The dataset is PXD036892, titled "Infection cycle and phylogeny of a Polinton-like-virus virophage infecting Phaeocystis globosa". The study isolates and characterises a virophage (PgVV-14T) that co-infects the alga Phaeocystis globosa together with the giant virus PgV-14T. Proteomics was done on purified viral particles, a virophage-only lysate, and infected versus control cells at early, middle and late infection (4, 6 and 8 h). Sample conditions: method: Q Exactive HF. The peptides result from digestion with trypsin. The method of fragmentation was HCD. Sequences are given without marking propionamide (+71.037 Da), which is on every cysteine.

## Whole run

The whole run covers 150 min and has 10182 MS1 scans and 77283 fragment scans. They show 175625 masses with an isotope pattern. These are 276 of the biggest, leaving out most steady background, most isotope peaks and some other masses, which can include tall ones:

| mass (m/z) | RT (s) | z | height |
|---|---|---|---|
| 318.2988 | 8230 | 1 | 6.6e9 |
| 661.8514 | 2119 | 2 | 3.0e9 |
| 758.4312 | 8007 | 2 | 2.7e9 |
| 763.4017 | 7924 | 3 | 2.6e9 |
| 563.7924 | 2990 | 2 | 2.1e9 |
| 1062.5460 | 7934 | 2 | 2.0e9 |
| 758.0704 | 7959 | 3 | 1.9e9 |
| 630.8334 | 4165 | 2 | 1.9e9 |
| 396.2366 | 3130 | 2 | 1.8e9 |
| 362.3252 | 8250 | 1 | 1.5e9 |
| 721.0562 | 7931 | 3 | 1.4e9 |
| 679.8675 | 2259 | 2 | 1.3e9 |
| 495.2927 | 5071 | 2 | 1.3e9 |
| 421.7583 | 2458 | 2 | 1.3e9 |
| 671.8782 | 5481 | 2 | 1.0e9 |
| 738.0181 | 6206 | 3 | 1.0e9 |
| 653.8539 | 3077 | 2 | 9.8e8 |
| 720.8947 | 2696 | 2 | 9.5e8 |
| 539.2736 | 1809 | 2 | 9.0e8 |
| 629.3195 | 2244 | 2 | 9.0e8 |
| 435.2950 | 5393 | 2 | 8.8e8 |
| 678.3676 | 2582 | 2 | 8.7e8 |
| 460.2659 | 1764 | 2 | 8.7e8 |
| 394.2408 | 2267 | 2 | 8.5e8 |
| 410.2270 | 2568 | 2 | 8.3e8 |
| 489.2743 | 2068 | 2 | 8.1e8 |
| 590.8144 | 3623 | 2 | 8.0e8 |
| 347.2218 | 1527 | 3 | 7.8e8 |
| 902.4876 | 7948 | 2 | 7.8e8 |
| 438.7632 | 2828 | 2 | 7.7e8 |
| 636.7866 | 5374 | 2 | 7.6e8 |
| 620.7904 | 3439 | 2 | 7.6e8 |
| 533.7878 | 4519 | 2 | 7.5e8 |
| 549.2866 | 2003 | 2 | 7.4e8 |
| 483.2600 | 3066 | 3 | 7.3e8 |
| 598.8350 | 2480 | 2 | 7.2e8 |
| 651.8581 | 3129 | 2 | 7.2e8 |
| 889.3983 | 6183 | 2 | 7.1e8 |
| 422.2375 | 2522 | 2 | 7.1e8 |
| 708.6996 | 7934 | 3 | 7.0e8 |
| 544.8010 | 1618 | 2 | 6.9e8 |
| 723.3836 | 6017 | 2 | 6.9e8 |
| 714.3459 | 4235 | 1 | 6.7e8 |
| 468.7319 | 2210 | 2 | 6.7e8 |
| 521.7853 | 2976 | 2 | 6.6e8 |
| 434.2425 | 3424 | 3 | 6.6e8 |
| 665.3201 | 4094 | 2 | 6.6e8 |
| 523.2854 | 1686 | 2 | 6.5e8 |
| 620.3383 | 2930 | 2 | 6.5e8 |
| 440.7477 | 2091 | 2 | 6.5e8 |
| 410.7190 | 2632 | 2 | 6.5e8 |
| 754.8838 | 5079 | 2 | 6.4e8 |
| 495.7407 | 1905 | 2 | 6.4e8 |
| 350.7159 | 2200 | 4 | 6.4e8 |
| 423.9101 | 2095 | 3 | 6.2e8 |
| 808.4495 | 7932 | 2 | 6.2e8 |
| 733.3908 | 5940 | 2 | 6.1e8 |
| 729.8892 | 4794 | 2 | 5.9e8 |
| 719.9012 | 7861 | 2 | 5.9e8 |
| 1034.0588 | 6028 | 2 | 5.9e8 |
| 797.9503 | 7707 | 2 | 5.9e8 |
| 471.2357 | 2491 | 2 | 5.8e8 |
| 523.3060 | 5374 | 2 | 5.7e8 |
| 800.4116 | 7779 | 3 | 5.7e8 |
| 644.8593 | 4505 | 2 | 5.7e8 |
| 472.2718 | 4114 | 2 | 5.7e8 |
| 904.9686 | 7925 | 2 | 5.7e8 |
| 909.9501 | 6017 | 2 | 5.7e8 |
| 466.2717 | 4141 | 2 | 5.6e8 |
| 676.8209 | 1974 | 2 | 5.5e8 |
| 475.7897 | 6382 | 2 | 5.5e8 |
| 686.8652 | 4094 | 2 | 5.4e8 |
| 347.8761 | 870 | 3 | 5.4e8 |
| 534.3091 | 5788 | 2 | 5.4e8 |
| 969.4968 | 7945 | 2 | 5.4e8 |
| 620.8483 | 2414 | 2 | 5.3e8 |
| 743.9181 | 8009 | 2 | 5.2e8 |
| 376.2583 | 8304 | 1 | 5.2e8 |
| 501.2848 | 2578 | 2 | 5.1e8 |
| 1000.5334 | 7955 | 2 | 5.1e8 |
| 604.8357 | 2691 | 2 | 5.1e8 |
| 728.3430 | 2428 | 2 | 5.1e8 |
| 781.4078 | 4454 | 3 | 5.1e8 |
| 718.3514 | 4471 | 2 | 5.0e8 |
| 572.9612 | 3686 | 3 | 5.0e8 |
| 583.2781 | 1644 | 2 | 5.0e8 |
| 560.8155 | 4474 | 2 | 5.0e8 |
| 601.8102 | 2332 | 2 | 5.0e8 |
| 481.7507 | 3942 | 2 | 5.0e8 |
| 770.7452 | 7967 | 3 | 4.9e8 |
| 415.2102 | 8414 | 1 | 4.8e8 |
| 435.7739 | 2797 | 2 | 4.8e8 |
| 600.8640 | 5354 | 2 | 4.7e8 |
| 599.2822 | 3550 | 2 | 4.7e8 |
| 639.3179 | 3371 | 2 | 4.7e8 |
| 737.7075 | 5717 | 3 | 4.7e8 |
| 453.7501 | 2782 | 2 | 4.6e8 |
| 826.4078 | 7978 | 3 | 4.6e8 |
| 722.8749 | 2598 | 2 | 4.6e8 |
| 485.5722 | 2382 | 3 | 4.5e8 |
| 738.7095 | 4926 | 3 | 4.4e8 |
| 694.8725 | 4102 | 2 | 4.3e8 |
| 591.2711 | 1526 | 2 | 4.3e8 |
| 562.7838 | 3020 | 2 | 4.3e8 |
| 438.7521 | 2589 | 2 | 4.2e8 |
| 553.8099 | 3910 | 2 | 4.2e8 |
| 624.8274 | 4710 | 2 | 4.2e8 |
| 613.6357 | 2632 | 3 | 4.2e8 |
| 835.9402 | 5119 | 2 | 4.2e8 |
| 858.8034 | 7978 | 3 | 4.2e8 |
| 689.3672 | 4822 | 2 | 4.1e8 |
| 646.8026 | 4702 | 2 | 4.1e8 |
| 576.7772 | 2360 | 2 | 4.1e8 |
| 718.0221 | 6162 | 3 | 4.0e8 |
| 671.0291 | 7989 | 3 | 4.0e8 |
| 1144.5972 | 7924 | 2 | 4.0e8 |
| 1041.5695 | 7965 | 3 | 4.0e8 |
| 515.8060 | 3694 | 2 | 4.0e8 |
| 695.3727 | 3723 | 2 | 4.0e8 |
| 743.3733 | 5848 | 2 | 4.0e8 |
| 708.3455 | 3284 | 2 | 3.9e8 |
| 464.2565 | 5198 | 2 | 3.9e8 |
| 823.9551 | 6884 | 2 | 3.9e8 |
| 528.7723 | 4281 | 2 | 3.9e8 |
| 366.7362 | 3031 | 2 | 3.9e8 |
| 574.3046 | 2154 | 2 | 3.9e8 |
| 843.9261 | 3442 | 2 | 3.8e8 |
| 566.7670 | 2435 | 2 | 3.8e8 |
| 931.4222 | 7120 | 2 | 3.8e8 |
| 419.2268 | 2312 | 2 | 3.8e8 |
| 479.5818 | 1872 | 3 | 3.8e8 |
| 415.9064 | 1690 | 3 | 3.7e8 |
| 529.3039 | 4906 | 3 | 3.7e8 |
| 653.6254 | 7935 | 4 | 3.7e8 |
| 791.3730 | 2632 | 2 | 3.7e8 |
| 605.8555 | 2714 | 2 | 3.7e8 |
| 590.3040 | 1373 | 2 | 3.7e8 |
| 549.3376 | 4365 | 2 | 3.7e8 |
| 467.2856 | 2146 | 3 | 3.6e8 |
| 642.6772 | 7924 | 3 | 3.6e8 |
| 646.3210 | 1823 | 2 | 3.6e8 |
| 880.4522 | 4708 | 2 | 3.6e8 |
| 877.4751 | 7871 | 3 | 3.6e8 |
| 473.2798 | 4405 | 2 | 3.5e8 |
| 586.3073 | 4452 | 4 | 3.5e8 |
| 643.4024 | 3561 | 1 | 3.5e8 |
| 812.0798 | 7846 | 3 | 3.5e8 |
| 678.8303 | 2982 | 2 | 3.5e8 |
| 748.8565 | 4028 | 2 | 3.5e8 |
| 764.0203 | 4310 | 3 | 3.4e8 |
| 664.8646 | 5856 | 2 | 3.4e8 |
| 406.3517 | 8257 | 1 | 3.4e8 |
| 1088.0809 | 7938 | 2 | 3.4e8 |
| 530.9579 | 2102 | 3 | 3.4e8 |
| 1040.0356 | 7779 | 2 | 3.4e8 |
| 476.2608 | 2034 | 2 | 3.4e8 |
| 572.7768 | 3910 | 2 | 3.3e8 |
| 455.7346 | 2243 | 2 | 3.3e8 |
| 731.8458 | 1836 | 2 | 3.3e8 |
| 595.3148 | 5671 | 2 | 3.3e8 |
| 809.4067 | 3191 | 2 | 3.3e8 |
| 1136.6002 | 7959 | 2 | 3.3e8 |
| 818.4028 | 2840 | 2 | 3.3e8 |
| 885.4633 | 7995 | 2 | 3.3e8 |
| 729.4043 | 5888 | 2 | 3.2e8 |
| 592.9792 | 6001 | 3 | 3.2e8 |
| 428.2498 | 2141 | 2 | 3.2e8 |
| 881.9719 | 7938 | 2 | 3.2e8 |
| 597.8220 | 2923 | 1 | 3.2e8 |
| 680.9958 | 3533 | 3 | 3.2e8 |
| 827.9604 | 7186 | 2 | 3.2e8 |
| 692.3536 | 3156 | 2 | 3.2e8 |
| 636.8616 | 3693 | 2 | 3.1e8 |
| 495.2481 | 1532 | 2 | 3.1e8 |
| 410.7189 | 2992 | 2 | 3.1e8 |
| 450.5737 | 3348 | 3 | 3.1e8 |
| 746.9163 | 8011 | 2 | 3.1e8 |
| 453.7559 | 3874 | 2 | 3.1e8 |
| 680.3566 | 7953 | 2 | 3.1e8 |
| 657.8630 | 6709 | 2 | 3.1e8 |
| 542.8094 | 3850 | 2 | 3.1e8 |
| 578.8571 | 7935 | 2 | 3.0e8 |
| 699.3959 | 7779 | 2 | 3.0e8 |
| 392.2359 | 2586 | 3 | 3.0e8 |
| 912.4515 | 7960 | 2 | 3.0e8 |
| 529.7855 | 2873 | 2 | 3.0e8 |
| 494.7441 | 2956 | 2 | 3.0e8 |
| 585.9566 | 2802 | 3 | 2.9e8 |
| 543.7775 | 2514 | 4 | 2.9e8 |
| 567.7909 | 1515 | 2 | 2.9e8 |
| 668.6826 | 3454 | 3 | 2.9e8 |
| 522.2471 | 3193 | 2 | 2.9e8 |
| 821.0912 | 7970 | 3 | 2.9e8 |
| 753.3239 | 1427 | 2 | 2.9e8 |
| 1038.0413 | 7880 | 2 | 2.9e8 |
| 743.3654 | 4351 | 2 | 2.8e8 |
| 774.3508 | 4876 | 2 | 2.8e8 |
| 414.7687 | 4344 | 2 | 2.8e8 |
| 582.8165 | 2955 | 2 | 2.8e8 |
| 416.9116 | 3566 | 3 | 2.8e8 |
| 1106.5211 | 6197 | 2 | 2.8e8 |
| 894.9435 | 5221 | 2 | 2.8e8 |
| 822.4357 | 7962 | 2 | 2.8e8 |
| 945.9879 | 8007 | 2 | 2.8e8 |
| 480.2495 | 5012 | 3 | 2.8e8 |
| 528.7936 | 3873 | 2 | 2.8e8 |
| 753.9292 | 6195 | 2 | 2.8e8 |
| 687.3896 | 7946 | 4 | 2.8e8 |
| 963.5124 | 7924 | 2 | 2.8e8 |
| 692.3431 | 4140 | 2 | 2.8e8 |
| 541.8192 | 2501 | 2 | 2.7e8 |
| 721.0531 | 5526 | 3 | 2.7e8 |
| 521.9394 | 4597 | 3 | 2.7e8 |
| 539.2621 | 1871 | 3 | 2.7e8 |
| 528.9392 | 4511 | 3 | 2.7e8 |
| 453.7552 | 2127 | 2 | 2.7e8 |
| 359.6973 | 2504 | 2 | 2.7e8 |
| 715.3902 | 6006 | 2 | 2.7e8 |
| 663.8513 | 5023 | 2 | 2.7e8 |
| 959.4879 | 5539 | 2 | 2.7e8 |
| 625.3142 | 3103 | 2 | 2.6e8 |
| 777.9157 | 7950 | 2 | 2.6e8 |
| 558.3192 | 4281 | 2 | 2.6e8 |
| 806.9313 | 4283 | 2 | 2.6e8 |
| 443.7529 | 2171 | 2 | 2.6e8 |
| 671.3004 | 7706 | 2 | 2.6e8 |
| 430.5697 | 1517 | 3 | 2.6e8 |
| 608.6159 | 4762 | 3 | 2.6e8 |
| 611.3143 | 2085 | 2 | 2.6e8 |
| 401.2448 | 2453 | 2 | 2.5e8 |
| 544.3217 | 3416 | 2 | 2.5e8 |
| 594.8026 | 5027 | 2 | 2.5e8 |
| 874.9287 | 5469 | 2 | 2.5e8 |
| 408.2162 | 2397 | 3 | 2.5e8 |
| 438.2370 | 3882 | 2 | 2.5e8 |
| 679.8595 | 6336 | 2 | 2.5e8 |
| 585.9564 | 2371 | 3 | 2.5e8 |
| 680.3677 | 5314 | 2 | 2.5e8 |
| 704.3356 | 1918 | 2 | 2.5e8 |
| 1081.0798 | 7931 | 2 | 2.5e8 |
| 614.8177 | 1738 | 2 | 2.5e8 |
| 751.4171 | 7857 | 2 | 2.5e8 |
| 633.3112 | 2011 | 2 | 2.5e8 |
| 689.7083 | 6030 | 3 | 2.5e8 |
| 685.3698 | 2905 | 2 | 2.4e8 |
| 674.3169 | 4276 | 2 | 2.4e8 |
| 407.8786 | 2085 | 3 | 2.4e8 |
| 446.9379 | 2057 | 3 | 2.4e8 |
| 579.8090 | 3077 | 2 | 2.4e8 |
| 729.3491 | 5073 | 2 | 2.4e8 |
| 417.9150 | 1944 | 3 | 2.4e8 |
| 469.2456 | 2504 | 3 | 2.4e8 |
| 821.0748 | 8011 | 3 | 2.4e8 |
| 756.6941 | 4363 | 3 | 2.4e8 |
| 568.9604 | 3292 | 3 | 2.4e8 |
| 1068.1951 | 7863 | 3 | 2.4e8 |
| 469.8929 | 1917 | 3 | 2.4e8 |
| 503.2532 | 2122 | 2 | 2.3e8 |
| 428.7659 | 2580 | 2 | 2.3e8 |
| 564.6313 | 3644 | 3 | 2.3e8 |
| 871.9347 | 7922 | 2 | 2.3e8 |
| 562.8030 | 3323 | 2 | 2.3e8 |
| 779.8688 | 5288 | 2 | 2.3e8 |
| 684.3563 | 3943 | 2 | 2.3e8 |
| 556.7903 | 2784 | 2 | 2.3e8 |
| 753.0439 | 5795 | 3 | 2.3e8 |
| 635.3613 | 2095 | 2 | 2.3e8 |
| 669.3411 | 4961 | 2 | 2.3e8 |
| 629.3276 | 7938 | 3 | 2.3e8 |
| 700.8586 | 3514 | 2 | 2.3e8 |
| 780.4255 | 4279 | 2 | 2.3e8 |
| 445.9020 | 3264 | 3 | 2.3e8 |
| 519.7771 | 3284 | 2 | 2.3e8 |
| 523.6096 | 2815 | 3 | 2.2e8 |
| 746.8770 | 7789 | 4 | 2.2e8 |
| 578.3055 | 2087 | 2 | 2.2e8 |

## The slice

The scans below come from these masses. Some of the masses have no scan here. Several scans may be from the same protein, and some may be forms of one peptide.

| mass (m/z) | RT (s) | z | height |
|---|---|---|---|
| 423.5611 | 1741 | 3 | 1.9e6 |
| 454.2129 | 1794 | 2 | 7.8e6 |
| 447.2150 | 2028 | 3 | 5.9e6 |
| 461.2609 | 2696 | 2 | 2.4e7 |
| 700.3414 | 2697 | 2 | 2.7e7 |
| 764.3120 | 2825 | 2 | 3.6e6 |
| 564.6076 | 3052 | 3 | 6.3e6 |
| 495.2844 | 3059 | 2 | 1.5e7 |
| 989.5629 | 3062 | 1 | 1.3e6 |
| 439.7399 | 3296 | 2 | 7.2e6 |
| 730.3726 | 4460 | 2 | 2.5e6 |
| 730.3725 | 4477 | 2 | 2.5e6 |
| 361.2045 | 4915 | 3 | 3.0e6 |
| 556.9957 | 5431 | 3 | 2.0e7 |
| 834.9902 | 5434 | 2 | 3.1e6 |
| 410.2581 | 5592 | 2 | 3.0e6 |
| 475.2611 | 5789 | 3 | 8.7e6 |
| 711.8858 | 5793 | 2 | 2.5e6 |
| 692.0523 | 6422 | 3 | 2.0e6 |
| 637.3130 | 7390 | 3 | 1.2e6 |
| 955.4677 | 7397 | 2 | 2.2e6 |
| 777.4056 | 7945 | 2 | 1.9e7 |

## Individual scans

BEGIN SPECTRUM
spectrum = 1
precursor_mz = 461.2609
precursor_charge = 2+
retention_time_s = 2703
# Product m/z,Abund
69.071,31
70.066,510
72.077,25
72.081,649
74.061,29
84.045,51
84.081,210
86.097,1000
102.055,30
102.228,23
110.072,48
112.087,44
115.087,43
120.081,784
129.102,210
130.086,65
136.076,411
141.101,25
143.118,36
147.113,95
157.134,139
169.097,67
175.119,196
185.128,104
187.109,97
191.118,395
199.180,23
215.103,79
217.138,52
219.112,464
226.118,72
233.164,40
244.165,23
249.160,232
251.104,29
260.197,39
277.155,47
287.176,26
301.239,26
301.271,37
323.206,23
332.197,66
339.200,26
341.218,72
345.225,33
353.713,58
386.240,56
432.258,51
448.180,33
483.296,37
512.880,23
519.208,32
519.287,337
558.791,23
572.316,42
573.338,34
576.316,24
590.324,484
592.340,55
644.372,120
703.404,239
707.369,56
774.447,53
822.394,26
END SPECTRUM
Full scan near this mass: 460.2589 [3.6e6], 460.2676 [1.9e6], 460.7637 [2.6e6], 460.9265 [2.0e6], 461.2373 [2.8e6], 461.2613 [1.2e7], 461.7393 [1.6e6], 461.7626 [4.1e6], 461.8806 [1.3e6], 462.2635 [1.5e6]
Possible sequences:
- FAIASSAVR | almost certain
Source protein: ABC transporter domain-containing protein (PANT1444_LOCUS18711, A0A7S0NDG4, Phaeocystis antarctica)
Peak identities: 175.119 y1; 345.225 y3; 432.258 y4; 519.287 y5; 590.324 y6; 703.404 y7; 774.447 y8; 219.112 b2; 332.197 b3; 572.316 y6-H2O; 191.118 a2; 157.134 int(AI-CO); 185.128 int(AI); 72.081 immonium V; 86.097 immonium L/I; 112.087 immonium R-NH3; 120.081 immonium F

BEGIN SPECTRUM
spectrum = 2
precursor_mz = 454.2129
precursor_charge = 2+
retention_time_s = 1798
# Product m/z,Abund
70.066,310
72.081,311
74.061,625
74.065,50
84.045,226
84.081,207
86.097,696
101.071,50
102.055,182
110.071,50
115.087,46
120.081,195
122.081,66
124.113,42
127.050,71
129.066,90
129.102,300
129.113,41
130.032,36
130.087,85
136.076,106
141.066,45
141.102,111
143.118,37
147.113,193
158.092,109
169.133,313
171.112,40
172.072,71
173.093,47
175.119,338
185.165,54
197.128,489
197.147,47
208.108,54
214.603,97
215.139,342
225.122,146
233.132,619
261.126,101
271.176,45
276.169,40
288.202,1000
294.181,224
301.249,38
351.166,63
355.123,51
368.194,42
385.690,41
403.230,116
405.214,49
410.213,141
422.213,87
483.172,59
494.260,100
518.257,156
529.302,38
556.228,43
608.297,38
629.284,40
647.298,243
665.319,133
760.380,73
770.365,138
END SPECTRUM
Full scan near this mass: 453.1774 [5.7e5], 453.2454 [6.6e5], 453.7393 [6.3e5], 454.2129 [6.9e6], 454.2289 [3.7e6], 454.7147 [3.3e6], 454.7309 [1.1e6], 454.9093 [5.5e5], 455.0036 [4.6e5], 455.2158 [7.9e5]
Possible sequences:
- M(ox)LEDDLR | almost certain
Source protein: ABC transporter domain-containing protein (PANT1444_LOCUS18711, A0A7S0NDG4, Phaeocystis antarctica)
Peak identities: 175.119 y1; 288.202 y2; 403.230 y3; 518.257 y4; 647.298 y5; 760.380 y6; 261.126 b2; 158.092 y1-NH3; 271.176 y2-NH3; 629.284 y5-H2O; 197.128 b2-CH4SO; 556.228 b5-CH4SO; 233.132 a2; 422.213 p-CH4SO++; 84.045 immonium E-H2O; 86.097 immonium L/I; 102.055 immonium E; 129.113 immonium R

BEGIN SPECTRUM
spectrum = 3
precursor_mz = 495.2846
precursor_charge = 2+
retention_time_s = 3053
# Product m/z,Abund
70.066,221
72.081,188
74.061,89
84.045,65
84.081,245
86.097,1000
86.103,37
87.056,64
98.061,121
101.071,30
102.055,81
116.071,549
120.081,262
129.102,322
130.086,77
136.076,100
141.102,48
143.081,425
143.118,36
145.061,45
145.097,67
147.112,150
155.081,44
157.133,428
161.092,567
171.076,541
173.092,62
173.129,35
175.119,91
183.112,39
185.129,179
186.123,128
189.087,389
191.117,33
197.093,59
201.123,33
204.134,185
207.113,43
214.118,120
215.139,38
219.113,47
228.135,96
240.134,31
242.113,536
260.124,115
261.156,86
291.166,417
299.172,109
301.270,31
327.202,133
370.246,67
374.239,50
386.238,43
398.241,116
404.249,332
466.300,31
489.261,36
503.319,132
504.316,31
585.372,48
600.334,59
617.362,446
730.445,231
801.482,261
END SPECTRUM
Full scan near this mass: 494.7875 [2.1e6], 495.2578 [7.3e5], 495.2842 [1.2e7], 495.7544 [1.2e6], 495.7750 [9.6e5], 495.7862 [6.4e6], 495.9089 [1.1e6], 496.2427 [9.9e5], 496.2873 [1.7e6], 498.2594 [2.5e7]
Possible sequences:
- STALNVLSGK | almost certain
Source protein: ABC transporter domain-containing protein (PANT1444_LOCUS18711, A0A7S0NDG4, Phaeocystis antarctica)
Peak identities: 147.112 y1; 204.134 y2; 291.166 y3; 404.249 y4; 503.319 y5; 617.362 y6; 730.445 y7; 801.482 y8; 189.087 b2; 260.124 b3; 129.102 y1-H2O; 130.086 y1-NH3; 186.123 y2-H2O; 386.238 y4-H2O; 600.334 y6-NH3; 171.076 b2-H2O; 242.113 b3-H2O; 161.092 a2; 145.061 int(SG); 145.097 int(TA-CO); 155.081 int(TA-H2O); 157.133 int(AL-CO); 173.092 int(TA); 173.129 int(LS-CO); 183.112 int(LS-H2O); 185.129 int(AL); 201.123 int(LS); 214.118 int(NV); 228.135 int(LN); 299.172 int(ALN); 327.202 int(LNV); 398.241 int(ALNV); 72.081 immonium V; 74.061 immonium T; 84.081 immonium K-NH3; 86.097 immonium L/I; 87.056 immonium N

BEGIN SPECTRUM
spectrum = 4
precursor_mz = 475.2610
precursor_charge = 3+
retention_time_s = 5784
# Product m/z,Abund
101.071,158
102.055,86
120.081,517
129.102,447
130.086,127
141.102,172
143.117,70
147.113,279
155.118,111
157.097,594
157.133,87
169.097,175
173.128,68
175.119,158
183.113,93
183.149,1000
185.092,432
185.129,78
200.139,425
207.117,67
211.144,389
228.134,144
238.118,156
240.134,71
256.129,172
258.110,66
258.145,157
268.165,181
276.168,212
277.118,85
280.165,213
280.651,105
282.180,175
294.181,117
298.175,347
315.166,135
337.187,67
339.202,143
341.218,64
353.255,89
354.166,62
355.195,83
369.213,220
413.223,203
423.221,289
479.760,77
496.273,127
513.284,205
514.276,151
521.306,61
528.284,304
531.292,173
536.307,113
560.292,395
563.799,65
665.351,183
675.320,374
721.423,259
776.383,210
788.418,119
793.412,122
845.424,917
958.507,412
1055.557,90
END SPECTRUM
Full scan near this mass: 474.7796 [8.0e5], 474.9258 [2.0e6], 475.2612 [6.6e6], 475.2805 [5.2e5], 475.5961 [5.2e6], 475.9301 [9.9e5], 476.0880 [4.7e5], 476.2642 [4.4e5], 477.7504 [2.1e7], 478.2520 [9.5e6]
Possible sequences:
- KFPGTVQELFEK at M+1 | almost certain
Source protein: ABC transporter domain-containing protein (PANT1444_LOCUS18711, A0A7S0NDG4, Phaeocystis antarctica)
Peak identities: 147.113 y1; 423.221 y3; 536.307 y4; 665.351 y5; 793.412 y6; 276.168 b2; 531.292 b5; 129.102 y1-H2O; 130.086 y1-NH3; 258.145 y2-H2O; 776.383 y6-NH3; 513.284 b5-H2O; 238.118 int(PGT-H2O); 256.129 int(PGT); 355.195 int(PGTV); 101.071 immonium Q; 102.055 immonium E; 120.081 immonium F

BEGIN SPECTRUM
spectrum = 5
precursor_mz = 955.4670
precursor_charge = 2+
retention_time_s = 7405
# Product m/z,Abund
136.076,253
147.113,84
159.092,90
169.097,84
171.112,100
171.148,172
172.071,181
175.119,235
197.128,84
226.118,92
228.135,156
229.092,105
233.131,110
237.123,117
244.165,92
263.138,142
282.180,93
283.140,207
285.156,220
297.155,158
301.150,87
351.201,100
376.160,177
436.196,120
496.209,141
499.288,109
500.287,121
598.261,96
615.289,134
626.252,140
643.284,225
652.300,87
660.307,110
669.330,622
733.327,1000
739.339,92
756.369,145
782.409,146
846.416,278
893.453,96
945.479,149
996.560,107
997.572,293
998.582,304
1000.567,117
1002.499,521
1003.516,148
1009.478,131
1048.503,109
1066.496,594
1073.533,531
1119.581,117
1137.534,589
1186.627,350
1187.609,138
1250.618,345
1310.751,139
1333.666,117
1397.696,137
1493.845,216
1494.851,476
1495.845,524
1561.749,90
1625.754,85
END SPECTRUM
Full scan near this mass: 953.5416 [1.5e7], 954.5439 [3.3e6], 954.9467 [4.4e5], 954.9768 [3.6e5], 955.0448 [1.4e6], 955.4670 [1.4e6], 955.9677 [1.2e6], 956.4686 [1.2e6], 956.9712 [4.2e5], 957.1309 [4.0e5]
Possible sequences:
- NGINNFLAGYIPAENM(ox)R | almost certain
Source protein: ABC transporter domain-containing protein (PANT1444_LOCUS18711, A0A7S0NDG4, Phaeocystis antarctica)
Peak identities: 175.119 y1; 436.196 y3; 733.327 y6; 846.416 y7; 1009.478 y8; 1066.496 y9; 1137.534 y10; 1250.618 y11; 1397.696 y12; 756.369 y13++; 1625.754 y14; 172.071 b2; 285.156 b3; 660.307 b6; 669.330 y6-CH4SO; 782.409 y7-CH4SO; 945.479 y8-CH4SO; 1002.499 y9-CH4SO; 1073.533 y10-CH4SO; 1186.627 y11-CH4SO; 496.209 b5-NH3; 643.284 b6-NH3; 282.180 int(IPA); 376.160 int(NNF); 136.076 immonium Y

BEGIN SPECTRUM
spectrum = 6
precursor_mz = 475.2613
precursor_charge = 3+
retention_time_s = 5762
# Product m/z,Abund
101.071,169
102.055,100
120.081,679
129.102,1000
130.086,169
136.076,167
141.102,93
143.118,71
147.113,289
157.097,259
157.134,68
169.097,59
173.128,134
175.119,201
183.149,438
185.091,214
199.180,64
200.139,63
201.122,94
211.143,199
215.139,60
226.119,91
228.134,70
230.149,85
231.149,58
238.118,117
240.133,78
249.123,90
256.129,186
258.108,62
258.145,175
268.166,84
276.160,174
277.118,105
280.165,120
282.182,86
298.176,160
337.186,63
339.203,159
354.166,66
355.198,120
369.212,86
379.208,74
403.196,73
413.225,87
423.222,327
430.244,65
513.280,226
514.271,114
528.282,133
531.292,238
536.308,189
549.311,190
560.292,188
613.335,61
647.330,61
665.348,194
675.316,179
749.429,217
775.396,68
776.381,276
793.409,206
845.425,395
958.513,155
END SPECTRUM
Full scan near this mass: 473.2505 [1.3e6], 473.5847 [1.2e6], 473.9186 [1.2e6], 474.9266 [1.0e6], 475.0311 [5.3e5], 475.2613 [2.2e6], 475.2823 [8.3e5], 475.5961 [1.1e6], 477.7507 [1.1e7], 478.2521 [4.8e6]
Possible sequences:
- KFPGTVQELFEK at M+1 | almost certain
Source protein: ABC transporter domain-containing protein (PANT1444_LOCUS18711, A0A7S0NDG4, Phaeocystis antarctica)
Peak identities: 147.113 y1; 423.222 y3; 536.308 y4; 665.348 y5; 793.409 y6; 430.244 b4; 531.292 b5; 129.102 y1-H2O; 130.086 y1-NH3; 258.145 y2-H2O; 775.396 y6-H2O; 776.381 y6-NH3; 513.280 b5-H2O; 514.271 b5-NH3; 613.335 b6-NH3; 238.118 int(PGT-H2O); 256.129 int(PGT); 355.198 int(PGTV); 403.196 int(FPGT); 101.071 immonium Q; 102.055 immonium E; 120.081 immonium F

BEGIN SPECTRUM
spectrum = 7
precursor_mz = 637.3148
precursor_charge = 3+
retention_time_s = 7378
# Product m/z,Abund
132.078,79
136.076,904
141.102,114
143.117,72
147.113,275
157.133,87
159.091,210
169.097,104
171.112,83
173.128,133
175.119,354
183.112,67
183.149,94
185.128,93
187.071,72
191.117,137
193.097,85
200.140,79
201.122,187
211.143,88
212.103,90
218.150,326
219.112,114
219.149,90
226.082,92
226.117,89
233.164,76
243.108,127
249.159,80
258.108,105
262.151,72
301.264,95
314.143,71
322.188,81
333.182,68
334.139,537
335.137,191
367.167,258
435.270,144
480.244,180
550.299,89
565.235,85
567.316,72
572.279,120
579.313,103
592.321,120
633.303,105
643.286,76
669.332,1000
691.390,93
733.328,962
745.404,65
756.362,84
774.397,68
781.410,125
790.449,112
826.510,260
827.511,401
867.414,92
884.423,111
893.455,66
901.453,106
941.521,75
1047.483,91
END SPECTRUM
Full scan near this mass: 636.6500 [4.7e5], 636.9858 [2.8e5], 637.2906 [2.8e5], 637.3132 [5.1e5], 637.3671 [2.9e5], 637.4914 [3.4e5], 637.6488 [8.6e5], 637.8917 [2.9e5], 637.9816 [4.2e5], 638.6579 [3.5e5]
The same neutral mass as scan 5, in a different charge state and at about the same time. Recurring here: that scan's y1, y6 and y13++.
Possible sequences:
- NGINNFLAGYIPAENM(ox)R | highly likely
Source protein: ABC transporter domain-containing protein (PANT1444_LOCUS18711, A0A7S0NDG4, Phaeocystis antarctica)
Peak identities: 175.119 y1; 565.235 y4; 733.328 y6; 367.167 y6++; 756.362 y13++; 901.453 b9; 572.279 y5-CH4SO; 669.332 y6-CH4SO; 643.286 b6-NH3; 884.423 b9-NH3; 1047.483 b10-NH3; 136.076 immonium Y

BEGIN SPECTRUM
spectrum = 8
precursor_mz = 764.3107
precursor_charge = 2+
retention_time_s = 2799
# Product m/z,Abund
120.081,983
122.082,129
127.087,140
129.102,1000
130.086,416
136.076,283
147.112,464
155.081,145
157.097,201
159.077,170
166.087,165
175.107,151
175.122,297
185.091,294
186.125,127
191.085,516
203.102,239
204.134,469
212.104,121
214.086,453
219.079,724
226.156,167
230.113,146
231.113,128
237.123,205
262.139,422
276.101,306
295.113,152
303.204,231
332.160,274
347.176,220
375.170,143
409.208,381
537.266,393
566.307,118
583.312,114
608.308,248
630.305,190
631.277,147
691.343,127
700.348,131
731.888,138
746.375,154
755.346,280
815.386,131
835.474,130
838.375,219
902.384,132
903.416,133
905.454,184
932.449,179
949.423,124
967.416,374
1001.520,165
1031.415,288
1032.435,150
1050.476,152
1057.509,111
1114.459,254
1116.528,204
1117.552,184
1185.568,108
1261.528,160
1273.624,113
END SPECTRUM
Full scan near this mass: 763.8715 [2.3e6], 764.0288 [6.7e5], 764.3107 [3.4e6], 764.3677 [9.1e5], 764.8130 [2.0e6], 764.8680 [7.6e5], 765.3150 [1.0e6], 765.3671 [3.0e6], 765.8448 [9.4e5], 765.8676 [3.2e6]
Possible sequences:
- TTFM(ox)EM(diox)MAGAFDK | about even
- TTFM(ox)EMM(diox)AGAFDK | less likely
Source protein: ABC transporter domain-containing protein (PANT1444_LOCUS18711, A0A7S0NDG4, Phaeocystis antarctica)
Peak identities (top candidate): 147.112 y1; 262.139 y2; 409.208 y3; 537.266 y5; 608.308 y6; 1031.415 y9; 203.102 b2; 129.102 y1-H2O; 130.086 y1-NH3; 1114.459 y10-CH4SO; 1261.528 y11-CH4SO; 185.091 b2-H2O; 332.160 b3-H2O; 175.107 a2; 120.081 immonium F

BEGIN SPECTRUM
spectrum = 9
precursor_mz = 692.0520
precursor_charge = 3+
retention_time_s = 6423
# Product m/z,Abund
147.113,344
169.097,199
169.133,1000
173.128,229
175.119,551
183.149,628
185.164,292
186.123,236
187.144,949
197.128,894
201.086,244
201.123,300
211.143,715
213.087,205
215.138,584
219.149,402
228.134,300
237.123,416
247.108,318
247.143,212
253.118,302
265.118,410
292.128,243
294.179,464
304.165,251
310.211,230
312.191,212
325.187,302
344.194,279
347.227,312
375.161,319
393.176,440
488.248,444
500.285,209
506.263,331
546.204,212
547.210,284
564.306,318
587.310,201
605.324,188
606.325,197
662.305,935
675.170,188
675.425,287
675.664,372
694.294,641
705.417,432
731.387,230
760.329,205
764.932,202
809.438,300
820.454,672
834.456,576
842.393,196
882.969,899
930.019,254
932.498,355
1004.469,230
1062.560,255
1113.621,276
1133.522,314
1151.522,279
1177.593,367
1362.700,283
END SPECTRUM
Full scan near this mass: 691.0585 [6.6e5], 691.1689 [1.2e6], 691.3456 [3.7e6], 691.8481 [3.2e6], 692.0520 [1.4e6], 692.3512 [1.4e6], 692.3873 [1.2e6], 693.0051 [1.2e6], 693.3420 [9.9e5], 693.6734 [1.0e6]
Possible sequences:
- IPVFGVVGKDEVEGSTLSLK | almost certain
Source protein: Threonyl-tRNA synthetase (PANT1444_LOCUS7768, A0A7S0HID3, Phaeocystis antarctica)
Peak identities: 147.113 y1; 347.227 y3; 705.417 y7; 834.456 y8; 1062.560 y10; 1177.593 y11; 1362.700 y13; 731.387 y14++; 809.438 y16++; 882.969 y17++; 932.498 y18++; 211.143 b2; 310.211 b3; 183.149 a2; 304.165 int(VFG); 344.194 int(PVF); 500.285 int(PVFGV)

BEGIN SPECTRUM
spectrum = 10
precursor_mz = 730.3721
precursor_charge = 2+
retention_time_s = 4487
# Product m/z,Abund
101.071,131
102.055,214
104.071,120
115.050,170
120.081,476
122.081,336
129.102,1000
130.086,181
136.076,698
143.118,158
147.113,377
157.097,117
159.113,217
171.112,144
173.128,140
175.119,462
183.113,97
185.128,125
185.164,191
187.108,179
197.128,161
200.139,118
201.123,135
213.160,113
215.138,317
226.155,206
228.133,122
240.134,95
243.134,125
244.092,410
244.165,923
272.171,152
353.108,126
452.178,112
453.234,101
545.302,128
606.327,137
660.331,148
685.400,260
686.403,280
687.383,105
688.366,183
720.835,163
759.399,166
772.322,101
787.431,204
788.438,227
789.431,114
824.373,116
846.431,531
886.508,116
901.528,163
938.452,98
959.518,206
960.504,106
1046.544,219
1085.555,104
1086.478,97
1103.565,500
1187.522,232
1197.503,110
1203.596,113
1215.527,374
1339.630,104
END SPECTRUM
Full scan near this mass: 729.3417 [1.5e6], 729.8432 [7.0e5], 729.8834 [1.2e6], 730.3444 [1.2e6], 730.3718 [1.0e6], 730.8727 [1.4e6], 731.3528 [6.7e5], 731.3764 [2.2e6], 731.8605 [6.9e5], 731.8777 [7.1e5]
Possible sequences:
- GGELGSLSVDEAVAR | almost certain
Source protein: Threonyl-tRNA synthetase (PANT1444_LOCUS7768, A0A7S0HID3, Phaeocystis antarctica)
Peak identities: 175.119 y1; 545.302 y5; 660.331 y6; 759.399 y7; 846.431 y8; 959.518 y9; 1046.544 y10; 1103.565 y11; 115.050 b2; 244.092 b3; 1085.555 y11-H2O; 102.055 immonium E

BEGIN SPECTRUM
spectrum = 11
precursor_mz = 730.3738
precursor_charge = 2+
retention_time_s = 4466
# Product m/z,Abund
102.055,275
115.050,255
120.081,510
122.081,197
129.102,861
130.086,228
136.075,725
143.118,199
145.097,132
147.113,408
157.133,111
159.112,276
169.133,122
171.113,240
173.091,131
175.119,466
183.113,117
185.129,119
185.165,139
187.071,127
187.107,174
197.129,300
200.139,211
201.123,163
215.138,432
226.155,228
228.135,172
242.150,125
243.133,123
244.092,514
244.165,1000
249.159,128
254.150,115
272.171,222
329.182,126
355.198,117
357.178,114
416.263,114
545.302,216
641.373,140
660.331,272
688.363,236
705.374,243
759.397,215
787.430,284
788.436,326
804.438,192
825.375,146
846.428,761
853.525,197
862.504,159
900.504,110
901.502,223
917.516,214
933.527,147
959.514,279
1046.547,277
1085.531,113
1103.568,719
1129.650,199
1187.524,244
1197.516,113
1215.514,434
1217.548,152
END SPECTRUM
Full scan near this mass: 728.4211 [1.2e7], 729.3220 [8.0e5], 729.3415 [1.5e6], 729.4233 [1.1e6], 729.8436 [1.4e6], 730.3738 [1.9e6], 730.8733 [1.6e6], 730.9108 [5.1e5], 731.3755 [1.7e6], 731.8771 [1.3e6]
Same precursor as scan 10 and at about the same time. Recurring here: that scan's y1, y5, y6, y7, y8, y9, y10 and y11.
Possible sequences:
- GGELGSLSVDEAVAR | almost certain
Source protein: Threonyl-tRNA synthetase (PANT1444_LOCUS7768, A0A7S0HID3, Phaeocystis antarctica)
Peak identities: 175.119 y1; 416.263 y4; 545.302 y5; 660.331 y6; 759.397 y7; 846.428 y8; 959.514 y9; 1046.547 y10; 1103.568 y11; 115.050 b2; 244.092 b3; 357.178 b4; 329.182 a4; 242.150 int(AVA); 102.055 immonium E

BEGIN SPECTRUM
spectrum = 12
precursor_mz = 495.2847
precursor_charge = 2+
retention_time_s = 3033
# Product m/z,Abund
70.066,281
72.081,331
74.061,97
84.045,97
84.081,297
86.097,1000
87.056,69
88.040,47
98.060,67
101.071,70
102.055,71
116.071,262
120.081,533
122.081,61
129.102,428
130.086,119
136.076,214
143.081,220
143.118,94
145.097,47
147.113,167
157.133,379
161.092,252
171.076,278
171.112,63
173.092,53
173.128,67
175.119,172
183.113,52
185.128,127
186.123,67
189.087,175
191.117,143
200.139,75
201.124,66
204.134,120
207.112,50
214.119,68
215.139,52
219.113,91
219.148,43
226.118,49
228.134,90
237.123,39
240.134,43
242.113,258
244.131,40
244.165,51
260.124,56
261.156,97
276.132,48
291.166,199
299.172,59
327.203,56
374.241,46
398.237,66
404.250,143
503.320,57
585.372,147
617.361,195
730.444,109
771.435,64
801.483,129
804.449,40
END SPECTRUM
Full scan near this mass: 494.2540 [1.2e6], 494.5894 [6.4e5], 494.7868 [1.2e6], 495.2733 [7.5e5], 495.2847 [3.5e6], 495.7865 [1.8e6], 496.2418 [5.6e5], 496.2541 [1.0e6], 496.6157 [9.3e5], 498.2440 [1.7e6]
Same precursor as scan 3 and at about the same time. The peaks in common include that scan's y1, y2, y3, y4, y5, y6, y7 and y8.
Possible sequences:
- STALNVLSGK | almost certain
Source protein: ABC transporter domain-containing protein (PANT1444_LOCUS18711, A0A7S0NDG4, Phaeocystis antarctica)
Peak identities: 147.113 y1; 204.134 y2; 291.166 y3; 404.250 y4; 503.320 y5; 617.361 y6; 730.444 y7; 801.483 y8; 189.087 b2; 260.124 b3; 129.102 y1-H2O; 130.086 y1-NH3; 186.123 y2-H2O; 171.076 b2-H2O; 242.113 b3-H2O; 161.092 a2; 299.172 int(ALN); 327.203 int(LNV); 398.237 int(ALNV); 72.081 immonium V; 74.061 immonium T; 84.081 immonium K-NH3; 86.097 immonium L/I; 87.056 immonium N

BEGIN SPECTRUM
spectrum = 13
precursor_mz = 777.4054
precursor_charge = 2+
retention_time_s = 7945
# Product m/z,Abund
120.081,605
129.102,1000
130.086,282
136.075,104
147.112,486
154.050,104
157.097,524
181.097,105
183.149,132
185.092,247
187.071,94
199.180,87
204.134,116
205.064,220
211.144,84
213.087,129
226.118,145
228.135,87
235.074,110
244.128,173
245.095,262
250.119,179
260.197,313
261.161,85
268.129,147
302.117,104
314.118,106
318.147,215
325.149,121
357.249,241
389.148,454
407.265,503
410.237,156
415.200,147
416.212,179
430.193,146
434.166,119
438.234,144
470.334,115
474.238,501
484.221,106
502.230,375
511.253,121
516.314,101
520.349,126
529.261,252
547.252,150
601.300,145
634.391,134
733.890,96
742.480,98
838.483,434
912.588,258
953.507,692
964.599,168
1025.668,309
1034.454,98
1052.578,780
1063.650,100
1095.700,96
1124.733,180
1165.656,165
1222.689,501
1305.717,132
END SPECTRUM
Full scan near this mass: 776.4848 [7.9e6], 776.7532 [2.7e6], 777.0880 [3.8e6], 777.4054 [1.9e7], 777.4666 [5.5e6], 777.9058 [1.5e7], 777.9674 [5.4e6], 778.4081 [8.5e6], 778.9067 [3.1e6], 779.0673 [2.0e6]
Possible sequences: none found

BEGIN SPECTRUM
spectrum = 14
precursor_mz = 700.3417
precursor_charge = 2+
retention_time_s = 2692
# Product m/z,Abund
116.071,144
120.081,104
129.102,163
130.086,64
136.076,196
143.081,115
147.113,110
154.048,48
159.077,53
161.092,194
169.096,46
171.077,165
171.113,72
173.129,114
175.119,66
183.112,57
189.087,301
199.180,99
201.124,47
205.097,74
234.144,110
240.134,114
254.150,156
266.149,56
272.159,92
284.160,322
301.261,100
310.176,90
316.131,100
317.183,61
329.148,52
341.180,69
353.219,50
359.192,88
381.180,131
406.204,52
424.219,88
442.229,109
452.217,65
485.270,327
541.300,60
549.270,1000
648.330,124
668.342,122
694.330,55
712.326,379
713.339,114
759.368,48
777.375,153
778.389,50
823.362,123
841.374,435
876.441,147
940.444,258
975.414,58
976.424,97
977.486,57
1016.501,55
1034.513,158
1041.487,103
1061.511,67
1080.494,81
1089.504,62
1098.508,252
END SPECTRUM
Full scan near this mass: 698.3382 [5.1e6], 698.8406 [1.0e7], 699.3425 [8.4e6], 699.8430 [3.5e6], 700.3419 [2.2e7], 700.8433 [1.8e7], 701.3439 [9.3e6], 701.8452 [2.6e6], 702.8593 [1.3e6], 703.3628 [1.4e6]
Possible sequences:
- STLGTVEYPAM(ox)SK | almost certain
Source protein: ABC transporter domain-containing protein (PANT1444_LOCUS18711, A0A7S0NDG4, Phaeocystis antarctica)
Peak identities: 147.113 y1; 234.144 y2; 381.180 y3; 452.217 y4; 549.270 y5; 712.326 y6; 841.374 y7; 940.444 y8; 1041.487 y9; 1098.508 y10; 189.087 b2; 359.192 b4; 129.102 y1-H2O; 130.086 y1-NH3; 317.183 y3-CH4SO; 485.270 y5-CH4SO; 648.330 y6-CH4SO; 777.375 y7-CH4SO; 823.362 y7-H2O; 876.441 y8-CH4SO; 977.486 y9-CH4SO; 1034.513 y10-CH4SO; 1080.494 y10-H2O; 171.077 b2-H2O; 284.160 b3-H2O; 341.180 b4-H2O; 442.229 b5-H2O; 541.300 b6-H2O; 161.092 a2; 668.342 p-CH4SO++; 159.077 int(GT); 169.096 int(PA); 171.113 int(LG); 173.129 int(TV-CO); 183.112 int(TV-H2O); 201.124 int(TV); 254.150 int(TLG-H2O); 272.159 int(TLG); 316.131 int(PAM(ox)); 136.076 immonium Y

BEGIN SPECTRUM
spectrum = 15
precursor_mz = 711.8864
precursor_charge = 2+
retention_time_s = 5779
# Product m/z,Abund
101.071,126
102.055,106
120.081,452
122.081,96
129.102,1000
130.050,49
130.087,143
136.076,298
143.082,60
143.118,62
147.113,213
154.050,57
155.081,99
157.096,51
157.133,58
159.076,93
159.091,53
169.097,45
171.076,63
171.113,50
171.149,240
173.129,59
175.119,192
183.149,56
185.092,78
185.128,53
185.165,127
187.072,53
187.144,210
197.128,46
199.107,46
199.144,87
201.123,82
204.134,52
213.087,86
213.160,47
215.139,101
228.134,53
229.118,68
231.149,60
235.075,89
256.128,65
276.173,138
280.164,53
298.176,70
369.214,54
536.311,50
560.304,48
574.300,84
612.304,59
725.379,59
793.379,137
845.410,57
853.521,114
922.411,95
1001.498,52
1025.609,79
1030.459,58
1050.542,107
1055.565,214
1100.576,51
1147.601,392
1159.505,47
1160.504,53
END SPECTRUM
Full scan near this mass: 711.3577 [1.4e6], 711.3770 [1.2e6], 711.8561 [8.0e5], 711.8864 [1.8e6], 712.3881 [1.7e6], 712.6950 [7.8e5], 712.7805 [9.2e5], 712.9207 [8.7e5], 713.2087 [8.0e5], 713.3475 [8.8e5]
Possible sequences:
- KFPGTVQELFEK | more likely than not
Source protein: ABC transporter domain-containing protein (PANT1444_LOCUS18711, A0A7S0NDG4, Phaeocystis antarctica), if the peptide is right
Peak identities: 147.113 y1; 536.311 y4; 1050.542 y9; 276.173 b2; 1147.601 b10; 574.300 b10++; 129.102 y1-H2O; 130.087 y1-NH3; 256.128 int(PGT); 101.071 immonium Q; 102.055 immonium E; 120.081 immonium F

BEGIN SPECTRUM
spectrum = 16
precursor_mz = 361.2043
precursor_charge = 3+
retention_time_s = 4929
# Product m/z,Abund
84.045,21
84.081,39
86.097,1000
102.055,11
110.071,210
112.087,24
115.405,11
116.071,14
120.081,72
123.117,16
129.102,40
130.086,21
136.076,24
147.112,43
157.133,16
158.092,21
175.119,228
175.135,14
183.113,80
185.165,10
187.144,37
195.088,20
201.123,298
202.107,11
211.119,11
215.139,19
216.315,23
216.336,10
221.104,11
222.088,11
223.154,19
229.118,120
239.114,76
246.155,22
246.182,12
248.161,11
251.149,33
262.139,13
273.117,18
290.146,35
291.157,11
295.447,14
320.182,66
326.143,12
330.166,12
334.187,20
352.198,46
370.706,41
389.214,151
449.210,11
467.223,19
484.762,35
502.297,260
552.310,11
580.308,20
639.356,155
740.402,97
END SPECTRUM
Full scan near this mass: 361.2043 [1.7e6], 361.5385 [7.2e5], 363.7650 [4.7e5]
Possible sequences:
- LDLTHLVDR | almost certain
Source protein: ABC transporter domain-containing protein (PANT1444_LOCUS18711, A0A7S0NDG4, Phaeocystis antarctica)
Peak identities: 175.119 y1; 290.146 y2; 389.214 y3; 502.297 y4; 639.356 y5; 320.182 y5++; 740.402 y6; 370.706 y6++; 484.762 y8++; 229.118 b2; 580.308 b5; 158.092 y1-NH3; 273.117 y2-NH3; 201.123 a2; 552.310 a5; 187.144 int(LT-CO); 211.119 int(TH-CO); 215.139 int(LT); 221.104 int(TH-H2O); 223.154 int(HL-CO); 239.114 int(TH); 251.149 int(HL); 330.166 int(DLT); 334.187 int(LTH-H2O); 352.198 int(LTH); 467.223 int(DLTH); 86.097 immonium L/I; 110.071 immonium H; 112.087 immonium R-NH3

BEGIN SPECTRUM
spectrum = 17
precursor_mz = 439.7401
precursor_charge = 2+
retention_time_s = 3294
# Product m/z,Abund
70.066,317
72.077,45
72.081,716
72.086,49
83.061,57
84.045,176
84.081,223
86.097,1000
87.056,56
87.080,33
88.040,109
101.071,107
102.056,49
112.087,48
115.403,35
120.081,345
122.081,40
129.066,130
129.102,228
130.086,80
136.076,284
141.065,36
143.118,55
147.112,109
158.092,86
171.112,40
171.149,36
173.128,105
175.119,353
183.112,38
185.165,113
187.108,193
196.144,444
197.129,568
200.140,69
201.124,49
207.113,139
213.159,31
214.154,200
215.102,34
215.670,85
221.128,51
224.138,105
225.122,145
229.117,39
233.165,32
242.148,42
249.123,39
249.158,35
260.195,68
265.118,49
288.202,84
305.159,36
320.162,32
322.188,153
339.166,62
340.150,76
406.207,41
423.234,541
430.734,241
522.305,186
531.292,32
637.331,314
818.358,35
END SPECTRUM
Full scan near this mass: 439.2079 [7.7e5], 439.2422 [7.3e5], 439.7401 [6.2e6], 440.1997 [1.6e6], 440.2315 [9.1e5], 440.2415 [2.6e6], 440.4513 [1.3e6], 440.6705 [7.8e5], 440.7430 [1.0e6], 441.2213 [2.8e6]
Possible sequences:
- QLDVTFR | almost certain
Source protein: ABC transporter domain-containing protein (PANT1444_LOCUS18711, A0A7S0NDG4, Phaeocystis antarctica)
Peak identities: 175.119 y1; 322.188 y2; 423.234 y3; 522.305 y4; 637.331 y5; 242.148 b2; 158.092 y1-NH3; 305.159 y2-NH3; 406.207 y3-NH3; 224.138 b2-H2O; 225.122 b2-NH3; 339.166 b3-H2O; 340.150 b3-NH3; 101.071 a1; 214.154 a2; 430.734 p-H2O++; 173.128 int(VT-CO); 183.112 int(VT-H2O); 187.108 int(DV-CO); 201.124 int(VT); 215.102 int(DV); 221.128 int(TF-CO); 229.117 int(LD); 249.123 int(TF); 72.081 immonium V; 84.045 immonium Q-NH3; 86.097 immonium L/I; 88.040 immonium D; 112.087 immonium R-NH3; 120.081 immonium F

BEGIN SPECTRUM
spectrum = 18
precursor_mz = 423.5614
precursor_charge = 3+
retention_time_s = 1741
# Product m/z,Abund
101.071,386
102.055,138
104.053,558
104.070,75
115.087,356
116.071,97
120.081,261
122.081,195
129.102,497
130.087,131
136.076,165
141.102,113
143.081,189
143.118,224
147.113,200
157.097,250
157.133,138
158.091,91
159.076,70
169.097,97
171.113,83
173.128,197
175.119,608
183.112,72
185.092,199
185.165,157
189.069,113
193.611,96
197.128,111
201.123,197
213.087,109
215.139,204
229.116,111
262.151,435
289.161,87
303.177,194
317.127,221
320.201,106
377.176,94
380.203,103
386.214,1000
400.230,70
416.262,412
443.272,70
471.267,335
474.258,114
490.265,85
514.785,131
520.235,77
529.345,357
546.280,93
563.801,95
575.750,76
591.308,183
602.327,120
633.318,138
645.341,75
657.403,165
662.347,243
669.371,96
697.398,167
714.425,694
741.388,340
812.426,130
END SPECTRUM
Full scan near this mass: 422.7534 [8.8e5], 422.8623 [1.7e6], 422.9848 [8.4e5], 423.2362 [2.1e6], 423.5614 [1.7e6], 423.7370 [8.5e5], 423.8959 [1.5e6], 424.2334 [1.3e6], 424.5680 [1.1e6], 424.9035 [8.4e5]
Possible sequences:
- AAGLRAEVDPGGR | more likely than not
Source protein: Threonyl-tRNA synthetase (PANT1444_LOCUS7768, A0A7S0HID3, Phaeocystis antarctica), if the peptide is right
Peak identities: 175.119 y1; 289.161 y3; 386.214 y4; 193.611 y4++; 563.801 y11++; 143.081 b2; 669.371 b7; 158.091 y1-NH3; 262.151 b6-NH3++; 115.087 a2; 102.055 immonium E

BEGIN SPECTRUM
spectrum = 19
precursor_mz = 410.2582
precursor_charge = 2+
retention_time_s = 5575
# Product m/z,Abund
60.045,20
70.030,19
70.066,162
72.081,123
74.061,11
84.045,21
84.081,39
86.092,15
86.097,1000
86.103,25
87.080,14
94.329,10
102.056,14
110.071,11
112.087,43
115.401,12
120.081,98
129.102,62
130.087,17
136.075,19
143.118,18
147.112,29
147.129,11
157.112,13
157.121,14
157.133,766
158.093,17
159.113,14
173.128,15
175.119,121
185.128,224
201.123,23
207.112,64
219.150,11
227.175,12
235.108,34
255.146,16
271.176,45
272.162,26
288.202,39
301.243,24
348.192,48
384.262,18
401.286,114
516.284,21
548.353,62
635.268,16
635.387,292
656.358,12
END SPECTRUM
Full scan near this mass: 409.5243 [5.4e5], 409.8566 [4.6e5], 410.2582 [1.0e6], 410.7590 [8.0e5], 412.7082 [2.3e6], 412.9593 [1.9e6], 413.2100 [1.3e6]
Possible sequences: no confident match

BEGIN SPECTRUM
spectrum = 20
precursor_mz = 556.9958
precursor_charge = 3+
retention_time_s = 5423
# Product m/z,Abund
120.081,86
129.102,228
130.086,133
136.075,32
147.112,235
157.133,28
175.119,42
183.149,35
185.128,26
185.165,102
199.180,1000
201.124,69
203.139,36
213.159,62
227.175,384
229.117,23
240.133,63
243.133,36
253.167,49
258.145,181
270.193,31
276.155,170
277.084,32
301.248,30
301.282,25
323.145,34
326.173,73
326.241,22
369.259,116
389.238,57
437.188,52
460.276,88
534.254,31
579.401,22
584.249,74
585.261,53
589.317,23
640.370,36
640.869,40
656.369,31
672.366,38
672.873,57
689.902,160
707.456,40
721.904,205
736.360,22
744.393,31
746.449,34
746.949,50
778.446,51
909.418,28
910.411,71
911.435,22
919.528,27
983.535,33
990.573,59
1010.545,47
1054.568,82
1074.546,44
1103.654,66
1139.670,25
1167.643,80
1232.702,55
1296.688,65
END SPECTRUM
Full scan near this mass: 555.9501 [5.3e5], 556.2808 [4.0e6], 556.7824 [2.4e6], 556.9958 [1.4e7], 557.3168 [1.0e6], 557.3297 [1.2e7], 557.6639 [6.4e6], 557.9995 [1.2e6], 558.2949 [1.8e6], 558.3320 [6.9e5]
Possible sequences:
- LLVLRPLQM(ox)EALEK | almost certain
Source protein: ABC transporter domain-containing protein (PANT1444_LOCUS18711, A0A7S0NDG4, Phaeocystis antarctica)
Peak identities: 147.112 y1; 276.155 y2; 389.238 y3; 460.276 y4; 589.317 y5; 1074.546 y9; 672.366 y11++; 721.904 y12++; 778.446 y13++; 227.175 b2; 326.241 b3; 640.869 b11++; 129.102 y1-H2O; 130.086 y1-NH3; 258.145 y2-H2O; 1010.545 y9-CH4SO; 640.370 y11-CH4SO++; 689.902 y12-CH4SO++; 746.449 y13-CH4SO++; 199.180 a2; 157.133 int(AL-CO); 185.128 int(AL); 185.165 int(LV-CO); 213.159 int(LV); 243.133 int(LE); 270.193 int(LR); 277.084 int(M(ox)E); 369.259 int(VLR); 672.873 y11++ isotope; 746.949 y13-CH4SO++ isotope

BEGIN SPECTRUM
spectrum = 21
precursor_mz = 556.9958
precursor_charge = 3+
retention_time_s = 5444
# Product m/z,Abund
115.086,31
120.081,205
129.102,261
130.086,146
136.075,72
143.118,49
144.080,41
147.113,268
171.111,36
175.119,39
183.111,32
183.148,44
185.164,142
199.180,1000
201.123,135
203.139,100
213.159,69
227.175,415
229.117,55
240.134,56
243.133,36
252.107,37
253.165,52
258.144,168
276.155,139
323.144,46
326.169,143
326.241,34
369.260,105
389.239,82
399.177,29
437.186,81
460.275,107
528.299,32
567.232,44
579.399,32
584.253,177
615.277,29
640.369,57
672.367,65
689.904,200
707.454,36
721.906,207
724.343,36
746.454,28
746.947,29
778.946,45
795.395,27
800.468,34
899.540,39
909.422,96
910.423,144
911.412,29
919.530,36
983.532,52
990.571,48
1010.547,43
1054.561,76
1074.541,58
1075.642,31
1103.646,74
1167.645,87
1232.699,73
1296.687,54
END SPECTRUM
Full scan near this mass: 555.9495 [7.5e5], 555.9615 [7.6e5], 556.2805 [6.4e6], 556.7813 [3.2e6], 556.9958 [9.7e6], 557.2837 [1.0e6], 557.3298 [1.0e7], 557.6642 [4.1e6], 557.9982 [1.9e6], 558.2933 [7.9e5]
Same precursor as scan 20 and at about the same time. Recurring here: that scan's b3, y1, y2, y3, y4, y9, y11++ and y12++.
Possible sequences:
- LLVLRPLQM(ox)EALEK | almost certain
Source protein: ABC transporter domain-containing protein (PANT1444_LOCUS18711, A0A7S0NDG4, Phaeocystis antarctica)
Peak identities: 147.113 y1; 276.155 y2; 389.239 y3; 460.275 y4; 1074.541 y9; 672.367 y11++; 721.906 y12++; 227.175 b2; 326.241 b3; 129.102 y1-H2O; 130.086 y1-NH3; 258.144 y2-H2O; 1010.547 y9-CH4SO; 640.369 y11-CH4SO++; 689.904 y12-CH4SO++; 199.180 a2; 185.164 int(LV-CO); 213.159 int(LV); 243.133 int(LE); 369.260 int(VLR); 615.277 int(PLQM(ox)E)

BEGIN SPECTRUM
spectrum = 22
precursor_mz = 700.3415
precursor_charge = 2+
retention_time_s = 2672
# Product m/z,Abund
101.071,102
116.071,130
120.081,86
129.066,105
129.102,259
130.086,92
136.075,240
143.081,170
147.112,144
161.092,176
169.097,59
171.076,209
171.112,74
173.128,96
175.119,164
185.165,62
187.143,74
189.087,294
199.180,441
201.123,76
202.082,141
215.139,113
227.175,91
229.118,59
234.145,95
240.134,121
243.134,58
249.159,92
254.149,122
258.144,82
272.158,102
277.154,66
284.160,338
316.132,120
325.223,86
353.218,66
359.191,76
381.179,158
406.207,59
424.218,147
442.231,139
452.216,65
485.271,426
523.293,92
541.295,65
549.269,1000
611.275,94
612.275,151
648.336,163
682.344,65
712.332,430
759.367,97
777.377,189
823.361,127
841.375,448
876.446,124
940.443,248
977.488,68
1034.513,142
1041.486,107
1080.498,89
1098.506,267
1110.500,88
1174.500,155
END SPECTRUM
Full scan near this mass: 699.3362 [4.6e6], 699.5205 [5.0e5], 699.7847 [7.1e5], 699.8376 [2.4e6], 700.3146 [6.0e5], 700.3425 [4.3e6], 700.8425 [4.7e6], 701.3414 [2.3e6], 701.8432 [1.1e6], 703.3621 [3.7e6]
The same precursor as scan 14 and at about the same time. The peaks in common include scan 14's y3, y4, y5, y6, y7, y8, y9 and y10.
Possible sequences:
- STLGTVEYPAM(ox)SK | almost certain
Source protein: ABC transporter domain-containing protein (PANT1444_LOCUS18711, A0A7S0NDG4, Phaeocystis antarctica)
Peak identities: 147.112 y1; 234.145 y2; 381.179 y3; 452.216 y4; 549.269 y5; 712.332 y6; 841.375 y7; 940.443 y8; 1041.486 y9; 1098.506 y10; 189.087 b2; 359.191 b4; 129.102 y1-H2O; 130.086 y1-NH3; 485.271 y5-CH4SO; 648.336 y6-CH4SO; 777.377 y7-CH4SO; 823.361 y7-H2O; 876.446 y8-CH4SO; 977.488 y9-CH4SO; 1034.513 y10-CH4SO; 1080.498 y10-H2O; 171.076 b2-H2O; 284.160 b3-H2O; 442.231 b5-H2O; 541.295 b6-H2O; 161.092 a2; 169.097 int(PA); 171.112 int(LG); 173.128 int(TV-CO); 187.143 int(TL-CO); 201.123 int(TV); 215.139 int(TL); 229.118 int(VE); 240.134 int(GTV-H2O); 254.149 int(TLG-H2O); 258.144 int(GTV); 272.158 int(TLG); 316.132 int(PAM(ox)); 136.075 immonium Y

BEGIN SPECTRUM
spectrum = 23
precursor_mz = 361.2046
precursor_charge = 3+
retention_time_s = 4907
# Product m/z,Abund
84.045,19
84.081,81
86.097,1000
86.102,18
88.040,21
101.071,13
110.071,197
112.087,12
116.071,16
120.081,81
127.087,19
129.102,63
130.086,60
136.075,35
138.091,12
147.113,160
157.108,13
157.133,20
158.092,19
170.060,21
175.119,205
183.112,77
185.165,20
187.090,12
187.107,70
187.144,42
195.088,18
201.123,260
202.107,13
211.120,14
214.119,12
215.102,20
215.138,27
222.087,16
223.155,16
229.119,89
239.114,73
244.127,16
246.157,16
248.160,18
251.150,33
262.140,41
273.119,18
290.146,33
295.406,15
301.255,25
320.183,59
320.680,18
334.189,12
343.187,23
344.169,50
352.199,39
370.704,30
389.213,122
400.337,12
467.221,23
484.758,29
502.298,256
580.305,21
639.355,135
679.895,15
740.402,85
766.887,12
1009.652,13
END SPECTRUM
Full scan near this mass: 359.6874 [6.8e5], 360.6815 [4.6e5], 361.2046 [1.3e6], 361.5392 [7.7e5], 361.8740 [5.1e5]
The same precursor as scan 16 and at about the same time. Recurring here: scan 16's y2, y3, y4, y5, y5++, y6, y6++ and y8++.
Possible sequences:
- LDLTHLVDR | almost certain
Source protein: ABC transporter domain-containing protein (PANT1444_LOCUS18711, A0A7S0NDG4, Phaeocystis antarctica)
Peak identities: 175.119 y1; 290.146 y2; 389.213 y3; 502.298 y4; 639.355 y5; 320.183 y5++; 740.402 y6; 370.704 y6++; 484.758 y8++; 229.119 b2; 580.305 b5; 157.108 y1-H2O; 158.092 y1-NH3; 273.119 y2-NH3; 201.123 a2; 187.107 int(VD-CO); 187.144 int(LT-CO); 211.120 int(TH-CO); 215.102 int(VD); 215.138 int(LT); 223.155 int(HL-CO); 239.114 int(TH); 251.150 int(HL); 352.199 int(LTH); 467.221 int(DLTH); 86.097 immonium L/I; 88.040 immonium D; 110.071 immonium H; 112.087 immonium R-NH3

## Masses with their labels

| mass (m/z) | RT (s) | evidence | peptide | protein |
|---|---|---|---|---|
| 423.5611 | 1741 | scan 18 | AAGLRAEVDPGGR (uncertain) | Threonyl-tRNA synthetase (A0A7S0HID3), if the peptide is right |
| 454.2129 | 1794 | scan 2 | M(ox)LEDDLR | ABC transporter domain-containing protein (A0A7S0NDG4) |
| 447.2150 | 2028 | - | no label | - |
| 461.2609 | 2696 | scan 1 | FAIASSAVR | ABC transporter domain-containing protein (A0A7S0NDG4) |
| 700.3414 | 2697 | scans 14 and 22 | STLGTVEYPAM(ox)SK | ABC transporter domain-containing protein (A0A7S0NDG4) |
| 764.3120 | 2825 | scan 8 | TTFM(ox)EM(diox)MAGAFDK (site uncertain) | ABC transporter domain-containing protein (A0A7S0NDG4) |
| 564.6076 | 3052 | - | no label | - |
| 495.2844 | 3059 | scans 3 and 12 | STALNVLSGK | ABC transporter domain-containing protein (A0A7S0NDG4) |
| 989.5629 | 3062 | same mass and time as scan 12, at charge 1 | STALNVLSGK | ABC transporter domain-containing protein (A0A7S0NDG4) |
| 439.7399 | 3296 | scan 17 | QLDVTFR | ABC transporter domain-containing protein (A0A7S0NDG4) |
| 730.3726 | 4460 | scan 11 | GGELGSLSVDEAVAR | Threonyl-tRNA synthetase (A0A7S0HID3) |
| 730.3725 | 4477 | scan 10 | GGELGSLSVDEAVAR | Threonyl-tRNA synthetase (A0A7S0HID3) |
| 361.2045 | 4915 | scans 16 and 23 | LDLTHLVDR | ABC transporter domain-containing protein (A0A7S0NDG4) |
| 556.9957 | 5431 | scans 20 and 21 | LLVLRPLQM(ox)EALEK | ABC transporter domain-containing protein (A0A7S0NDG4) |
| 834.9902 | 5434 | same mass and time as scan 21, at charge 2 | LLVLRPLQM(ox)EALEK | ABC transporter domain-containing protein (A0A7S0NDG4) |
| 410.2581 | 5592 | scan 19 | no label | - |
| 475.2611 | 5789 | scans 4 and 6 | KFPGTVQELFEK at M+1 | ABC transporter domain-containing protein (A0A7S0NDG4) |
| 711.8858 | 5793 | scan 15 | KFPGTVQELFEK (uncertain) | ABC transporter domain-containing protein (A0A7S0NDG4), if the peptide is right |
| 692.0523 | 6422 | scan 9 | IPVFGVVGKDEVEGSTLSLK | Threonyl-tRNA synthetase (A0A7S0HID3) |
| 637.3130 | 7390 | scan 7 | NGINNFLAGYIPAENM(ox)R | ABC transporter domain-containing protein (A0A7S0NDG4) |
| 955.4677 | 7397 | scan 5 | NGINNFLAGYIPAENM(ox)R | ABC transporter domain-containing protein (A0A7S0NDG4) |
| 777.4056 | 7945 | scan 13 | no label | - |

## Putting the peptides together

- Scans 1, 2, 3, 4, 5, 6, 7, 8, 12, 14, 16, 17, 20, 21, 22 and 23: 10 peptides of ABC transporter domain-containing protein (PANT1444_LOCUS18711, A0A7S0NDG4, Phaeocystis antarctica). These scans cover residues 76-85, 118-124, 164-172, 185-193, 276-292, 320-332, 367-379, 412-423, 436-449 and 555-561 of its 617 residues. Scan 15 may belong here too.
- Scans 9, 10 and 11: 2 peptides of Threonyl-tRNA synthetase (PANT1444_LOCUS7768, A0A7S0HID3, Phaeocystis antarctica). These scans cover residues 119-138 and 142-156 of its 175 residues. Scan 18 may belong here too.